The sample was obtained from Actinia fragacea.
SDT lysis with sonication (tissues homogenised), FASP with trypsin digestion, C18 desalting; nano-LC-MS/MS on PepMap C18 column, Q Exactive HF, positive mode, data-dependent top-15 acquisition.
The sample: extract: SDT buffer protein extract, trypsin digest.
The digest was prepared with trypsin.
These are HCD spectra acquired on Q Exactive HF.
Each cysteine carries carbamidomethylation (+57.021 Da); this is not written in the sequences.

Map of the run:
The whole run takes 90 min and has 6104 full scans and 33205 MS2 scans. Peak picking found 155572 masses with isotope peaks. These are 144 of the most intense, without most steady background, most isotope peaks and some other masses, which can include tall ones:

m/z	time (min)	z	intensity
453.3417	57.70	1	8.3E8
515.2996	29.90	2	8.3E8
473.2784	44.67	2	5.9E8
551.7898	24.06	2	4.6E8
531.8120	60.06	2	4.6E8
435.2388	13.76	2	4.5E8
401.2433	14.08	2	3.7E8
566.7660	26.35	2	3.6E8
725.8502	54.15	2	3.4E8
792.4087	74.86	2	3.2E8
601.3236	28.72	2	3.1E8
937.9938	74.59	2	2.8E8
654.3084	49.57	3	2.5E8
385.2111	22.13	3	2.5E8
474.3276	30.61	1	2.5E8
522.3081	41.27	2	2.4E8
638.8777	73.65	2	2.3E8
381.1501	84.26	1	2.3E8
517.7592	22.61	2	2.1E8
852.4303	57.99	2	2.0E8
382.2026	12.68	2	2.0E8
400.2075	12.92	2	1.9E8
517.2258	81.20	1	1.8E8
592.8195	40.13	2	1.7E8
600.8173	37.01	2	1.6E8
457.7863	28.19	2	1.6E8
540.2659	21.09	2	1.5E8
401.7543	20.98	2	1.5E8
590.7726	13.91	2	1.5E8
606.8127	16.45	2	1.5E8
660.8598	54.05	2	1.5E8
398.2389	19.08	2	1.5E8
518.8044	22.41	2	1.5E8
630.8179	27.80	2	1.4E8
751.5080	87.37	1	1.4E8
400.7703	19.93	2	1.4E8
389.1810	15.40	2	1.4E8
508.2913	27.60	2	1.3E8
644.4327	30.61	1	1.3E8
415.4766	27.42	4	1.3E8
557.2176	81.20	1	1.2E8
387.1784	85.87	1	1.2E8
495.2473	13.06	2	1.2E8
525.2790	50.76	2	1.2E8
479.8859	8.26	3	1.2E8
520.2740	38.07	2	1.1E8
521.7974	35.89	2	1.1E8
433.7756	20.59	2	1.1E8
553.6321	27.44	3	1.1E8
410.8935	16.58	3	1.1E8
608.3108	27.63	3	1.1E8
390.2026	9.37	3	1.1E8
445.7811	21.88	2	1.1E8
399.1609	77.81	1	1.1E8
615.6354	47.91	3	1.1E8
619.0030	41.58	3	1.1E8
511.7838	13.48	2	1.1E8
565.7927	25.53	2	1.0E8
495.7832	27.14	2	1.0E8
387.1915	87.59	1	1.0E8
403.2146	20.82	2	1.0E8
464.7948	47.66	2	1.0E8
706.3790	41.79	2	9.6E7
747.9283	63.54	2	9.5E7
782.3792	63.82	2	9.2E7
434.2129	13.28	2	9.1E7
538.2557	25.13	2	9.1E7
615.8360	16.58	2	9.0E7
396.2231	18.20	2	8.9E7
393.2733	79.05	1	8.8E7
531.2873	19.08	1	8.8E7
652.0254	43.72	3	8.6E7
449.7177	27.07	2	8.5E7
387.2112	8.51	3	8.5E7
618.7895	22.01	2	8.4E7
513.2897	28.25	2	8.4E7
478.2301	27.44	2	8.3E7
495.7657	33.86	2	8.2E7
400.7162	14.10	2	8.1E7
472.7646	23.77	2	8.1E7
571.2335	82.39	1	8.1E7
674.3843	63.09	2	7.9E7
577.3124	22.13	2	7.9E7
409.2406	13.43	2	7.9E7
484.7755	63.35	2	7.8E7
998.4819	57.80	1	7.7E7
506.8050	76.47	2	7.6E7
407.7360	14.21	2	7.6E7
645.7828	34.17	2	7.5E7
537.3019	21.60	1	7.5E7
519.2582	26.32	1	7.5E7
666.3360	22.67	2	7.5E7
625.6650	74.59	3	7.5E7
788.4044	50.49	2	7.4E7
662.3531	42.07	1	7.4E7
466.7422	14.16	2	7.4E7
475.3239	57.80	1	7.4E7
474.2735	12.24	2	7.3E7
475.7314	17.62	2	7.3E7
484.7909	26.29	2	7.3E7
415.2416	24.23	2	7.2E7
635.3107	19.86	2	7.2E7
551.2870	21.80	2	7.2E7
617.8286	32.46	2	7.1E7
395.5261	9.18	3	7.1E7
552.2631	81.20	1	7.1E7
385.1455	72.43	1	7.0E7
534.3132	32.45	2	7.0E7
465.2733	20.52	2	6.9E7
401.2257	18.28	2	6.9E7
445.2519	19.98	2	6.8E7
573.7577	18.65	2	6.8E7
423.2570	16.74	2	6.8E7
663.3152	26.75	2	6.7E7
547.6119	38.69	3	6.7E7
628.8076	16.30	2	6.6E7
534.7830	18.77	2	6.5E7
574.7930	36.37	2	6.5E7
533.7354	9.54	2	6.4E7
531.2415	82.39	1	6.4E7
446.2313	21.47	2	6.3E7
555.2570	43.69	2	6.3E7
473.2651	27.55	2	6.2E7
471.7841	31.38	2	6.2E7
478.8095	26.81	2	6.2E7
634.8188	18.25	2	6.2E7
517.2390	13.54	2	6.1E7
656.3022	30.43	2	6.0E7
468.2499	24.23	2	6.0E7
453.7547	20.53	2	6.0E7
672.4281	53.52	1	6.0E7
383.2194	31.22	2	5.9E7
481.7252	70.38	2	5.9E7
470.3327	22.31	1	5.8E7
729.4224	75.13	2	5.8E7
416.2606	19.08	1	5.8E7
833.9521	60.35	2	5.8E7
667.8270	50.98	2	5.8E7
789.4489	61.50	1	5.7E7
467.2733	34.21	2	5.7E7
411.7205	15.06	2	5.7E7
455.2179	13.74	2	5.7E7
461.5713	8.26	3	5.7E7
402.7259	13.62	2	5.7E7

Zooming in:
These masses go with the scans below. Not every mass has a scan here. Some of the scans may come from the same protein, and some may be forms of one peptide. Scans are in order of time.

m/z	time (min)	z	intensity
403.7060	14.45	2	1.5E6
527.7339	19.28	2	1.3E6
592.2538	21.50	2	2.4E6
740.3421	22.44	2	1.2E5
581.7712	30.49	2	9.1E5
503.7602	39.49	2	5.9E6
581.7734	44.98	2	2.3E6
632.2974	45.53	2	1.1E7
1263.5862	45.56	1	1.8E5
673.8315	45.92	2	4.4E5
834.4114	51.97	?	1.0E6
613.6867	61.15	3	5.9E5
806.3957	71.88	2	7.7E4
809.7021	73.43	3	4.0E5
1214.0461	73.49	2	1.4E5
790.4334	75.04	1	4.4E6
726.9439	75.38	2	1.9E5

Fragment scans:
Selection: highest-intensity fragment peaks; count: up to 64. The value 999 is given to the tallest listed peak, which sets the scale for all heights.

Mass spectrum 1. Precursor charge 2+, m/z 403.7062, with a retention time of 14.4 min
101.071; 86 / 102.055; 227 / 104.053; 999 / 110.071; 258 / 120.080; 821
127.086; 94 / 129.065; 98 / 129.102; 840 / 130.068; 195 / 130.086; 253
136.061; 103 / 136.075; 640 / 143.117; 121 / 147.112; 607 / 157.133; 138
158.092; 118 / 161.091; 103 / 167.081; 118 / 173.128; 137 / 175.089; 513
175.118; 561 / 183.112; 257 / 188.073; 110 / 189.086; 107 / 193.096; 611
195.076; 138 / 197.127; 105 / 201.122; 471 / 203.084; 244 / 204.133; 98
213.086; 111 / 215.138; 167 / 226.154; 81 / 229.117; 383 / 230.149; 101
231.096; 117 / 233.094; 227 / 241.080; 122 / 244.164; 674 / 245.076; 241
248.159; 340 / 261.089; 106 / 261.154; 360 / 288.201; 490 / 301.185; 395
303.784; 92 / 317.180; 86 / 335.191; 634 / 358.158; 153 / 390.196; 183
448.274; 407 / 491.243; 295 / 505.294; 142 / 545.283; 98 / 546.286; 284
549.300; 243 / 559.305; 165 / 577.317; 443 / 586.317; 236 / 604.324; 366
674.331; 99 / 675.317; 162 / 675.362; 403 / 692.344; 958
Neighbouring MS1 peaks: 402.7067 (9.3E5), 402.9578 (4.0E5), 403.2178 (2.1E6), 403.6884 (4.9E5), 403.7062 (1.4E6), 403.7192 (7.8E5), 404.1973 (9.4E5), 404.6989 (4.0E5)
Annotation: y1 +K 147.112, y2 +G 204.133, y3 +G 261.154, y4 +E 390.196, y5 +T 491.243, y6 +L 604.324, y7 +A 675.362, b2 +MA 203.084, y1-H2O 129.102, y1-NH3 130.086, y6-H2O 586.317, a2 175.089, Imm-E 102.055, Imm-M 104.053
Ranking:
- MALTEGGK, probability 0.99
From: Spectrin alpha chain, non-erythrocytic 1-like (LOC116308157, A0A6P8J9G7, Actinia tenebrosa)

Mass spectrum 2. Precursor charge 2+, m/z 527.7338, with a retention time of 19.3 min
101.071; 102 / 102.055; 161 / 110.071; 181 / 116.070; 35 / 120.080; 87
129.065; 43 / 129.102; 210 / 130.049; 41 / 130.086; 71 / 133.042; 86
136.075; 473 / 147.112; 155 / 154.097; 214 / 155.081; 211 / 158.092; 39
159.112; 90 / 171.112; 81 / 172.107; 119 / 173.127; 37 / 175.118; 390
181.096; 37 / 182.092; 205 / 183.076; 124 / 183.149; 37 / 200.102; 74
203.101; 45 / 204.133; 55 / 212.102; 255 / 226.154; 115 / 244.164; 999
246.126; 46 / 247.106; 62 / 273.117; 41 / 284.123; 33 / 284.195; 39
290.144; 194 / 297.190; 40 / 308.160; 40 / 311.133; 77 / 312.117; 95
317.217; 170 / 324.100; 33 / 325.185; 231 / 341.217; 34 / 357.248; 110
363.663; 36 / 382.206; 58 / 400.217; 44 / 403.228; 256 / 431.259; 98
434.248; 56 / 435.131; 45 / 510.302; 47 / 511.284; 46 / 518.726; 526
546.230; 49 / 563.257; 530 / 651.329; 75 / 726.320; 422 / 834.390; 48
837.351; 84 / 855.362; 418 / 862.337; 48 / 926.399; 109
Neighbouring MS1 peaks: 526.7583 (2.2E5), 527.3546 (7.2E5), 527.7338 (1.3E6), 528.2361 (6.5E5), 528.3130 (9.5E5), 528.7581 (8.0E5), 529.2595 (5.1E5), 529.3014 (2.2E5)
Annotation: y1 +R 175.118, y2 +D 290.144, y3 +I 403.228, y4 +C 563.257, y5 +Y 726.320, y5++ 363.663, y6 +E 855.362, y7 +A 926.399, b2 +QA 200.102, y1-NH3 158.092, y2-NH3 273.117, y4-NH3 546.230, y6-H2O 837.351, b2-H2O 182.092, b2-NH3 183.076, b3-H2O 311.133, b3-NH3 312.117, b7-H2O 862.337, a1 101.071, a2 172.107, precursor-H2O++ 518.726, internal YC 324.100, Imm-E 102.055, Imm-C(cam) 133.042, Imm-Y 136.075
Ranking:
- QAEYCIDR, probability 0.99
From: Spectrin alpha chain, non-erythrocytic 1-like (LOC116308157, A0A6P8J9G7, Actinia tenebrosa)

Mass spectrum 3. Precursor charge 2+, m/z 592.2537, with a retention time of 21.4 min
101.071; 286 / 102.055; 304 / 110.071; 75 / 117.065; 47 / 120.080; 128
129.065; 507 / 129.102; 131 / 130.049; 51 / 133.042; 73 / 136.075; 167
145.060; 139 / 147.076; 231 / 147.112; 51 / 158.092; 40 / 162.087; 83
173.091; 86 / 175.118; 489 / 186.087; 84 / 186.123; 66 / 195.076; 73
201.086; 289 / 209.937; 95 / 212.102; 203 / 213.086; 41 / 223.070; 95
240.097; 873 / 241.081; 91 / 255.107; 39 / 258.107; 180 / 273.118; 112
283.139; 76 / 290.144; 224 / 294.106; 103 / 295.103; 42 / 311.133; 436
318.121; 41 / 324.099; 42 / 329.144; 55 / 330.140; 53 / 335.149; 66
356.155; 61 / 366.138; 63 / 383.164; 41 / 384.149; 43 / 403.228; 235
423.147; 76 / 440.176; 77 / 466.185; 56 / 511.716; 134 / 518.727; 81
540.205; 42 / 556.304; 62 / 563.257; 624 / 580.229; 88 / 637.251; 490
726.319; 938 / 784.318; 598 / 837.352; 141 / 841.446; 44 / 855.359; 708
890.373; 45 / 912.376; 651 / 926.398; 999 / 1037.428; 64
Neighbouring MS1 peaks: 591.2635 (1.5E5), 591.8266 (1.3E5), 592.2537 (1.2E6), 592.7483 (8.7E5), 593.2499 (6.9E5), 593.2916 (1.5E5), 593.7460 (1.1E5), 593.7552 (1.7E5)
Against scan 2, the neutral mass is about 129.04 Da heavier. The peaks in common include that scan's y1, y2, y3, y4, y5, y6 and y7. Moved by the same mass: that scan's b2 to 329.144 (b3 here).
Annotation: y1 +R 175.118, y2 +D 290.144, y3 +I 403.228, y4 +C 563.257, y5 +Y 726.319, y6 +E 855.359, y7 +A 926.398, b2 +EQ 258.107, b3 +A 329.144, y1-NH3 158.092, y2-NH3 273.118, y6-H2O 837.352, y8-NH3 1037.428, y8-H2O++ 518.727, b2-H2O 240.097, b2-NH3 241.081, b3-H2O 311.133, b4-H2O 440.176, a1 102.055, internal AE-CO 173.091, internal AE 201.086, internal YC 324.099, Imm-Q 101.071, Imm-C(cam) 133.042, Imm-Y 136.075
Ranking:
- EQAEYCIDR, probability 0.99
From: Spectrin alpha chain, non-erythrocytic 1-like (LOC116308157, A0A6P8J9G7, Actinia tenebrosa)

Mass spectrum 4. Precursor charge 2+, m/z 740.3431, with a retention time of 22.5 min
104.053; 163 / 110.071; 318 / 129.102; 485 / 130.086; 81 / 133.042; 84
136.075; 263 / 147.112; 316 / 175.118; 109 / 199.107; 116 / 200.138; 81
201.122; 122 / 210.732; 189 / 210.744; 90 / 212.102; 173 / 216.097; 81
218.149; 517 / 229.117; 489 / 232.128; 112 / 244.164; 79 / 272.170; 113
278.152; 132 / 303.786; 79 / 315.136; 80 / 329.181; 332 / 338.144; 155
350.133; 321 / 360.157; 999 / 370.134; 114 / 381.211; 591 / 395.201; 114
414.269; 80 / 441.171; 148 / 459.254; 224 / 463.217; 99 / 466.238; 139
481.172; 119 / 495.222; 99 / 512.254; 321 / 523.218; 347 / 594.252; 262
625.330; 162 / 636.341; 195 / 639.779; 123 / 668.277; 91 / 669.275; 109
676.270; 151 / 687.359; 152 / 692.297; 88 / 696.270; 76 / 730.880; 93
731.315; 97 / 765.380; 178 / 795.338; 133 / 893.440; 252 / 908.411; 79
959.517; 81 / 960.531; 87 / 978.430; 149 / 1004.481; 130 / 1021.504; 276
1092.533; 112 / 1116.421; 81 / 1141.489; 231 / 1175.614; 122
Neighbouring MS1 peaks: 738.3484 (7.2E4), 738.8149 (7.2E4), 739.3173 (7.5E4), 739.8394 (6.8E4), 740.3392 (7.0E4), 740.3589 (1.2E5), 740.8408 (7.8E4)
Annotation: y1 +R 175.118, y3 +GY 395.201, y4 +A 466.238, y6 +GL 636.341, y7 +E 765.380, y8 +Q 893.440, y9 +Q 1021.504, y10 +A 1092.533, y9-NH3 1004.481, b4-H2O 370.134, b5-H2O 441.171, Imm-Y 136.075
Ranking:
- ESGNAQQEGLAGYR, probability 0.99
From: Tetratricopeptide repeat protein 29 (LOC116290631, A0A6P8HD39, Actinia tenebrosa)

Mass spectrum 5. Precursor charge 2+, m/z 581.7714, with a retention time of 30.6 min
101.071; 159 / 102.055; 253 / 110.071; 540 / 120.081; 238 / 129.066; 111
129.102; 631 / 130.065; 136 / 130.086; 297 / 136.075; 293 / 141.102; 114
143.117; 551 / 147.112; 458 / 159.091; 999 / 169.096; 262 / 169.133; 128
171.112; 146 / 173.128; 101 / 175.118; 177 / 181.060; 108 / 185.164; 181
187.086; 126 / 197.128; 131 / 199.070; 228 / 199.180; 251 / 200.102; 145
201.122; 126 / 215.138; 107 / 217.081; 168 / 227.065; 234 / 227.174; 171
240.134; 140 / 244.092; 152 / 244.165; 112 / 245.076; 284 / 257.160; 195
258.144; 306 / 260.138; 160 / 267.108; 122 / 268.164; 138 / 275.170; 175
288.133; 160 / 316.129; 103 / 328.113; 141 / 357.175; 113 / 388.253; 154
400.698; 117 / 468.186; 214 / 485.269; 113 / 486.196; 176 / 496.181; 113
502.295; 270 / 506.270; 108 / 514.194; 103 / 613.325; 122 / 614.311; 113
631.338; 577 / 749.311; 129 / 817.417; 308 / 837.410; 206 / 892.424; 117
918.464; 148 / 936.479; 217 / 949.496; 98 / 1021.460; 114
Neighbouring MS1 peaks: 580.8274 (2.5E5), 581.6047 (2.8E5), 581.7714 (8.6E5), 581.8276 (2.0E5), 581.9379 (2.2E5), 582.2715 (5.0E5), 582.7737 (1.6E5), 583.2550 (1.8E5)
Annotation: y1 +K 147.112, y2 +Q 275.170, y3 +L 388.253, y4 +N 502.295, y5 +E 631.338, y6 +W 817.417, y7 +T 918.464, b2 +ED 245.076, y1-H2O 129.102, y1-NH3 130.086, y2-H2O 257.160, y2-NH3 258.144, y4-NH3 485.269, y5-H2O 613.325, y5-NH3 614.311, y6-NH3++ 400.698, b2-H2O 227.065, b3-H2O 328.113, b4-H2O 514.194, a1 102.055, a2 217.081, internal ENL 357.175, Imm-Q 101.071, Imm-W 159.091
Ranking:
- EDTWENLQK, probability 0.99
From: Spectrin alpha chain, non-erythrocytic 1-like (LOC116308157, A0A6P8J9G7, Actinia tenebrosa)

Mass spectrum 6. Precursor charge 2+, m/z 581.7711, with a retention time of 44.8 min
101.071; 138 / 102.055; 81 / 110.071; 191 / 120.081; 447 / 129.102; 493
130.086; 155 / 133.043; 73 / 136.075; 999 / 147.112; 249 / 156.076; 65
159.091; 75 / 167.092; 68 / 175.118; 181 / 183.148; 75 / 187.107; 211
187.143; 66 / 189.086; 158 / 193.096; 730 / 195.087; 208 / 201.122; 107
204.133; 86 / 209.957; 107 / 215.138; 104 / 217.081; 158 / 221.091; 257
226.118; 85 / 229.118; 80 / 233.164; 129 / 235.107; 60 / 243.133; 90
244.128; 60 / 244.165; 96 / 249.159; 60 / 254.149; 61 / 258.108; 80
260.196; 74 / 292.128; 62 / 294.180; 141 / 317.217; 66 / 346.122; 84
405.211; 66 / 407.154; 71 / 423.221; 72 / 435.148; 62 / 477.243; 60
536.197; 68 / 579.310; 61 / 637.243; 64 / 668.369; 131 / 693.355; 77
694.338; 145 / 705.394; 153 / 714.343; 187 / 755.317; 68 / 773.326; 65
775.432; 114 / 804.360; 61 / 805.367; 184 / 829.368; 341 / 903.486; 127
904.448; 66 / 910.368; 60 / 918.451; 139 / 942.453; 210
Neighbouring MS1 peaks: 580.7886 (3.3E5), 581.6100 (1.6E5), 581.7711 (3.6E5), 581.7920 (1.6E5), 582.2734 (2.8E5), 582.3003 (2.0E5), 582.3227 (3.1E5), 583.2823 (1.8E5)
Annotation: y1 +K 147.112, y2 +F 294.180, y3 +E 423.221, y5 +YQ 714.343, y6 +D 829.368, y7 +L 942.453, b2 +GY 221.091, y1-H2O 129.102, y1-NH3 130.086, y3-H2O 405.211, a2 193.096, internal LD-CO 201.122, internal LD 229.118, internal QE 258.108, internal YQ 292.128, internal DYQ 407.154, internal DYQE 536.197, Imm-Q 101.071, Imm-E 102.055, Imm-F 120.081, Imm-Y 136.075
Ranking:
- GYLDYQEFK, probability 0.99
From: Spectrin alpha chain, non-erythrocytic 1-like (LOC116308157, A0A6P8J9G7, Actinia tenebrosa)

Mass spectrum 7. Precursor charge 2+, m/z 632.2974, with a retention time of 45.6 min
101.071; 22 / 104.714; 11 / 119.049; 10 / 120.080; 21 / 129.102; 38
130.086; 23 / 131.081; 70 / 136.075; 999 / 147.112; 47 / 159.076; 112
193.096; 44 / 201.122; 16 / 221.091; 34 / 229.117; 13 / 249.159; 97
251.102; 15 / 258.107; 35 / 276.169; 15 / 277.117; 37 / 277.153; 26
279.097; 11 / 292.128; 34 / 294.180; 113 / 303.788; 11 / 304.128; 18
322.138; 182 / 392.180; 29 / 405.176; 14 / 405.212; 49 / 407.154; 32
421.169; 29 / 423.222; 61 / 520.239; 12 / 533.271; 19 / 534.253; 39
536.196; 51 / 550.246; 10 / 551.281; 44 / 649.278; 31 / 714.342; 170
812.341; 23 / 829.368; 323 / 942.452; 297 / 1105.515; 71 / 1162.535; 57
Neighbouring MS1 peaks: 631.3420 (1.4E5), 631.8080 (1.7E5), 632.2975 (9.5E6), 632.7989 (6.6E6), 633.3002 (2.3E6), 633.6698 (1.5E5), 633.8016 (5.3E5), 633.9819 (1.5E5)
Against scan 6, this peptide measures about 101.05 Da heavier. Shared peaks include scan 6's y1, y2, y3, y5, y6 and y7. Moved by the same mass: scan 6's b2 to 322.138 (b3 here).
Annotation: y1 +K 147.112, y2 +F 294.180, y3 +E 423.222, y4 +Q 551.281, y5 +Y 714.342, y6 +D 829.368, y7 +L 942.452, y8 +Y 1105.515, y9 +G 1162.535, b2 +TG 159.076, b3 +Y 322.138, b5 +LD 550.246, y1-H2O 129.102, y1-NH3 130.086, y2-H2O 276.169, y2-NH3 277.153, y3-H2O 405.212, y4-H2O 533.271, y4-NH3 534.253, y6-NH3 812.341, b3-H2O 304.128, a2 131.081, internal GY-CO 193.096, internal LD-CO 201.122, internal GY 221.091, internal LD 229.117, internal DY-CO 251.102, internal QE 258.107, internal EF 277.117, internal DY 279.097, internal YQ 292.128, internal YLD 392.180, internal QEF 405.176, internal DYQ 407.154, internal YQE 421.169, internal LDYQ 520.239, internal DYQE 536.196, Imm-Q 101.071, Imm-F 120.080, Imm-Y 136.075
Ranking:
- TGYLDYQEFK, probability 0.99
From: Spectrin alpha chain, non-erythrocytic 1-like (LOC116308157, A0A6P8J9G7, Actinia tenebrosa)

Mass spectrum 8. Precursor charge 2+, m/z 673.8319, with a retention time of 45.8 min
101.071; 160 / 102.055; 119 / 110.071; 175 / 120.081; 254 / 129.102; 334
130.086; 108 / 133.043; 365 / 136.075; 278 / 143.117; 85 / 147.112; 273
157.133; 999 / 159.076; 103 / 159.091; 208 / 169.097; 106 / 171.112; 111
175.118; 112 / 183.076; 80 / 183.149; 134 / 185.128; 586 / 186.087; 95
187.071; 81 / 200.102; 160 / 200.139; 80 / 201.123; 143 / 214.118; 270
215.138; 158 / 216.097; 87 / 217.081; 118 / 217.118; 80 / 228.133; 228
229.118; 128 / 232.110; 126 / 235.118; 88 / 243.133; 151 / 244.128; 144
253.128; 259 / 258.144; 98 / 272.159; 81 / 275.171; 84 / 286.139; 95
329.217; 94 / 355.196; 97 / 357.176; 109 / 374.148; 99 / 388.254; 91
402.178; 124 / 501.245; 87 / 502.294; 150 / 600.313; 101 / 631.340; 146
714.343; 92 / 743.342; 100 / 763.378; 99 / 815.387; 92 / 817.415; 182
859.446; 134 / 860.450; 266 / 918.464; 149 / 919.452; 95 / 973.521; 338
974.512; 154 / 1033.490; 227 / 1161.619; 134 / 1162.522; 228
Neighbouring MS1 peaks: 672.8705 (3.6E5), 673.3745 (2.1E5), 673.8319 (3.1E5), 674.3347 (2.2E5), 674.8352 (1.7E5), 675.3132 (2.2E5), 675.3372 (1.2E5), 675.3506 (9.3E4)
Compared with scan 5, the neutral mass is about 184.12 Da heavier. The peaks in common include that scan's y1, y2, y3, y4, y5, y6 and y7.
Annotation: y1 +K 147.112, y2 +Q 275.171, y3 +L 388.254, y4 +N 502.294, y5 +E 631.340, y6 +W 817.415, y7 +T 918.464, y8 +D 1033.490, b2 +AL 185.128, y1-H2O 129.102, y1-NH3 130.086, y2-NH3 258.144, a2 157.133, internal ENL 357.176, Imm-Q 101.071, Imm-E 102.055, Imm-W 159.091
Ranking:
- ALEDTWENLQK, probability 0.99
From: Spectrin alpha chain, non-erythrocytic 1-like (LOC116308157, A0A6P8J9G7, Actinia tenebrosa)

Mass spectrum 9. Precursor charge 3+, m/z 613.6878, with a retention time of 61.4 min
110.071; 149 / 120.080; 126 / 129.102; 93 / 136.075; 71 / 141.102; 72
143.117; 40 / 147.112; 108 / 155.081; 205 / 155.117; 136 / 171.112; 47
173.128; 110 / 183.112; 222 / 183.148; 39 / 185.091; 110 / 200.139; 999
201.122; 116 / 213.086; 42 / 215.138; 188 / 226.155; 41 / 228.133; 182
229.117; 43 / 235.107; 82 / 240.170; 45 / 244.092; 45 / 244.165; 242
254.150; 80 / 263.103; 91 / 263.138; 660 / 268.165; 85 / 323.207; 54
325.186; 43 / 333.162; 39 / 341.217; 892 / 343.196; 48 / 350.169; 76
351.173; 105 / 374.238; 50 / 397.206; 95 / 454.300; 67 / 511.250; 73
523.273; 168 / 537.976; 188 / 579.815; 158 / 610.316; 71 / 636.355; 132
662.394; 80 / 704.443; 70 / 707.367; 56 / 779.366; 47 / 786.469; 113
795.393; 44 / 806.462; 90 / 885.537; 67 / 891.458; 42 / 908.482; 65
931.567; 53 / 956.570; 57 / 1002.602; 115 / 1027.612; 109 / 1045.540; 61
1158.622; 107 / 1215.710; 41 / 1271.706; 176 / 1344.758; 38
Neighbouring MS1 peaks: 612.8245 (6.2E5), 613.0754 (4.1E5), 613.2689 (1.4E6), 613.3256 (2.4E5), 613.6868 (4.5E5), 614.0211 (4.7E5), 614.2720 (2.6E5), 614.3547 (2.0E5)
Annotation: y1 +K 147.112, y2 +P 244.165, y3 +P 341.217, y3++ 171.112, y4 +L 454.300, y6 +HL 704.443, y8 +NL 931.567, y9 +A 1002.602, y11 +NV 1215.710, y12 +E 1344.758, y15++ +PGI 806.462, y15+++ 537.976, b2 +NI 228.133, b3 +P 325.186, b9 908.482, y1-H2O 129.102, y2-H2O 226.155, y3-H2O 323.207, b9-NH3 891.458, a2 200.139, internal IPG 268.165, internal PGIE 397.206, internal PGIEN 511.250, internal PGIENV 610.316, Imm-H 110.071
Ranking:
- NIPGIENVANLHLLPPK, probability 0.99
From: Uncharacterized protein LOC116302625 (LOC116302625, A0A6P8IM05, Actinia tenebrosa)

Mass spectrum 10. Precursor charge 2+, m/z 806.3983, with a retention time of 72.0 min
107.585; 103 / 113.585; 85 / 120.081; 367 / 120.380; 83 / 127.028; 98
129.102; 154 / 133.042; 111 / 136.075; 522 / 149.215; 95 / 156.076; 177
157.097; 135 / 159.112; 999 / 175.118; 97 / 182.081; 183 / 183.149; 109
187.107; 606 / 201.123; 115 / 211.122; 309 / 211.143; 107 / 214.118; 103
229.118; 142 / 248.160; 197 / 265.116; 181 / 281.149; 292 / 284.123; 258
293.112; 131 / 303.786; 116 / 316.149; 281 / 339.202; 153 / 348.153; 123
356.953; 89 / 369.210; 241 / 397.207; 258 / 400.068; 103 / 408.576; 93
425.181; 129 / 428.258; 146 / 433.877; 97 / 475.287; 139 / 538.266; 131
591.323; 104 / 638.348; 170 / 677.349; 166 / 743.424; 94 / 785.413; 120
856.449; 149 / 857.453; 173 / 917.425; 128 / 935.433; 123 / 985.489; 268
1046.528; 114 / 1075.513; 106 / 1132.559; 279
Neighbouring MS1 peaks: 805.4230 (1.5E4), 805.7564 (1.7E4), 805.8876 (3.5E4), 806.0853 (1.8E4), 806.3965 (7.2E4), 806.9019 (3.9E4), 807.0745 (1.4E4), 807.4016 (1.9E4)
Annotation: y2 +TK 248.160, y4 +NL 475.287, y5 +Y 638.348, y6 +F 785.413, y7 +A 856.449, y8 +E 985.489, y9 +F 1132.559, b2 +SV 187.107, b3 +E 316.149, y1-H2O 129.102, a2 159.112, internal VE-CO 201.123, internal VE 229.118, internal EY-CO 265.116, internal EY 293.112, internal FEA 348.153, internal FYN 425.181, internal FYNL 538.266, Imm-F 120.081, Imm-Y 136.075, y7 13C 857.453
Ranking:
- SVEYFEAFYNLTK at M+1, probability 0.90
From: Tetratricopeptide repeat protein 29 (LOC116290631, A0A6P8HD39, Actinia tenebrosa)

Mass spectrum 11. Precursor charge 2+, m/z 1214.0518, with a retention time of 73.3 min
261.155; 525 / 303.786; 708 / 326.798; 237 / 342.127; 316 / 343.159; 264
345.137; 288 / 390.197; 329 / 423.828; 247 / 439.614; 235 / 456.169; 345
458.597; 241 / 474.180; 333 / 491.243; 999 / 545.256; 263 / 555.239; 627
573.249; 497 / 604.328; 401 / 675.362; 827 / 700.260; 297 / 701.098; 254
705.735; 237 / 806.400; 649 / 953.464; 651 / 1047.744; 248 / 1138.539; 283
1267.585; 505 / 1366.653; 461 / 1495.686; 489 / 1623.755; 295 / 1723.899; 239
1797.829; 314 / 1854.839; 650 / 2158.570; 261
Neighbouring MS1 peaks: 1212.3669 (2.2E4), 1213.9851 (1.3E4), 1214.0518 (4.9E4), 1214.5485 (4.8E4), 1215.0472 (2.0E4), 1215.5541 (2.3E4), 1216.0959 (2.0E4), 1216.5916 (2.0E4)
Against scan 1, this peptide measures about 1620.69 Da heavier. Recurring here: scan 1's y3, y4, y5, y6 and y7.
Annotation: y3 +GGK 261.155, y4 +E 390.197, y5 +T 491.243, y6 +L 604.328, y7 +A 675.362, y8 +M 806.400, y9 +F 953.464, y11 +NA 1138.539, y12 +E 1267.585, y13 +V 1366.653, y14 +E 1495.686, y15 +Q 1623.755, y17 +SS 1797.829, y18 +G 1854.839, b4 474.180, b5 +V 573.249, b3-H2O 342.127, b4-H2O 456.169, b5-H2O 555.239, b7-NH3 700.260, a5 545.256, internal ENV 343.159, internal TEN 345.137
Ranking:
- ETENVGSSQEVENAFMALTEGGK, probability 0.99
From: Spectrin alpha chain, non-erythrocytic 1-like (LOC116308157, A0A6P8J9G7, Actinia tenebrosa)

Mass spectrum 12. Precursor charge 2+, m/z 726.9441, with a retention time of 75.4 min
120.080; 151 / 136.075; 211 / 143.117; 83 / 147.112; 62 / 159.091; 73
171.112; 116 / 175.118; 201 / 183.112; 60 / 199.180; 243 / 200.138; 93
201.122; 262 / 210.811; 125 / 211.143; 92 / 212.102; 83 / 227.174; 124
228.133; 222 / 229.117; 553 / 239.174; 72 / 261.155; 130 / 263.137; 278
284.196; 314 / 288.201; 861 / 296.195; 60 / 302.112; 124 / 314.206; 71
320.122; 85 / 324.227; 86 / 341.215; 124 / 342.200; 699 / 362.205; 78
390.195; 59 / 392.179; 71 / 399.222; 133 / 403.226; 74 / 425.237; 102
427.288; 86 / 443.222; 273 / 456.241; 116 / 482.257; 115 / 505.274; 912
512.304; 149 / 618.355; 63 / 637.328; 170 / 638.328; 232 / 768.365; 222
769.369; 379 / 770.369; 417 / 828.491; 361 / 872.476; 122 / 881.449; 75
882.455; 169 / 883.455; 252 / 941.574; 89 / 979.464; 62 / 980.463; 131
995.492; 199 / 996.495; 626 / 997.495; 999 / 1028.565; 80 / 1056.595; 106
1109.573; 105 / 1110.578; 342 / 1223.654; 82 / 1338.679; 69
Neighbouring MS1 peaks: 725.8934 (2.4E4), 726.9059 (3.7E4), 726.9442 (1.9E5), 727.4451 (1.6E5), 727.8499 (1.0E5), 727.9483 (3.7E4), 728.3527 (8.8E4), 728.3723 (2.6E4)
Annotation: y1 +K 147.112, y2 +N 261.155, y4 +PF 505.274, y5 +I 618.355, y7 +PI 828.491, y8 +I 941.574, y9 +D 1056.595, b2 +GI 171.112, b3 +I 284.196, b5 +ID 512.304, a2 143.117, Imm-F 120.080
Ranking:
- GIIIDIPIIPFNK, probability 0.99
From: alpha-L-fucosidase (LOC116298073, A0A6P8I364, Actinia tenebrosa)

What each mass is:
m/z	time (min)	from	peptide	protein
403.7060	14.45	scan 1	MALTEGGK	Spectrin alpha chain, non-erythrocytic 1-like (A0A6P8J9G7)
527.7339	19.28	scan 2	QAEYCIDR	Spectrin alpha chain, non-erythrocytic 1-like (A0A6P8J9G7)
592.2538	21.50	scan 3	EQAEYCIDR	Spectrin alpha chain, non-erythrocytic 1-like (A0A6P8J9G7)
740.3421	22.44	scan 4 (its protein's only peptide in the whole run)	ESGNAQQEGLAGYR	Tetratricopeptide repeat protein 29 (A0A6P8HD39) (rests on one peptide)
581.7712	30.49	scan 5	EDTWENLQK	Spectrin alpha chain, non-erythrocytic 1-like (A0A6P8J9G7)
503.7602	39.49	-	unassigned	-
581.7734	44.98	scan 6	GYLDYQEFK	Spectrin alpha chain, non-erythrocytic 1-like (A0A6P8J9G7)
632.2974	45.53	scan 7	TGYLDYQEFK	Spectrin alpha chain, non-erythrocytic 1-like (A0A6P8J9G7)
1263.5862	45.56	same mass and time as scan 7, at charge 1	TGYLDYQEFK	Spectrin alpha chain, non-erythrocytic 1-like (A0A6P8J9G7)
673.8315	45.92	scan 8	ALEDTWENLQK	Spectrin alpha chain, non-erythrocytic 1-like (A0A6P8J9G7)
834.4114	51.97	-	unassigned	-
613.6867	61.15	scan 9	NIPGIENVANLHLLPPK	Uncharacterized protein LOC116302625 (A0A6P8IM05)
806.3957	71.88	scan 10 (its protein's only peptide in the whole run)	SVEYFEAFYNLTK at M+1	Tetratricopeptide repeat protein 29 (A0A6P8HD39) (rests on one peptide)
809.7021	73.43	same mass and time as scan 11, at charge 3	ETENVGSSQEVENAFMALTEGGK	Spectrin alpha chain, non-erythrocytic 1-like (A0A6P8J9G7)
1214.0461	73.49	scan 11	ETENVGSSQEVENAFMALTEGGK	Spectrin alpha chain, non-erythrocytic 1-like (A0A6P8J9G7)
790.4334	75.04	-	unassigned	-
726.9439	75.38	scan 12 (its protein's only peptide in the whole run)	GIIIDIPIIPFNK	alpha-L-fucosidase (A0A6P8I364) (rests on one peptide)

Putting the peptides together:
- Scans 1, 2, 3, 5, 6, 7, 8 and 11: 8 peptides of Spectrin alpha chain, non-erythrocytic 1-like (LOC116308157, A0A6P8J9G7, Actinia tenebrosa). These scans cover residues 2120-2130, 2280-2289, 2339-2361 and 2377-2385 of its 2414 residues.
- Scans 4 and 10: 2 peptides of Tetratricopeptide repeat protein 29 (LOC116290631, A0A6P8HD39, Actinia tenebrosa). These scans cover residues 208-220 and 272-285 of its 522 residues.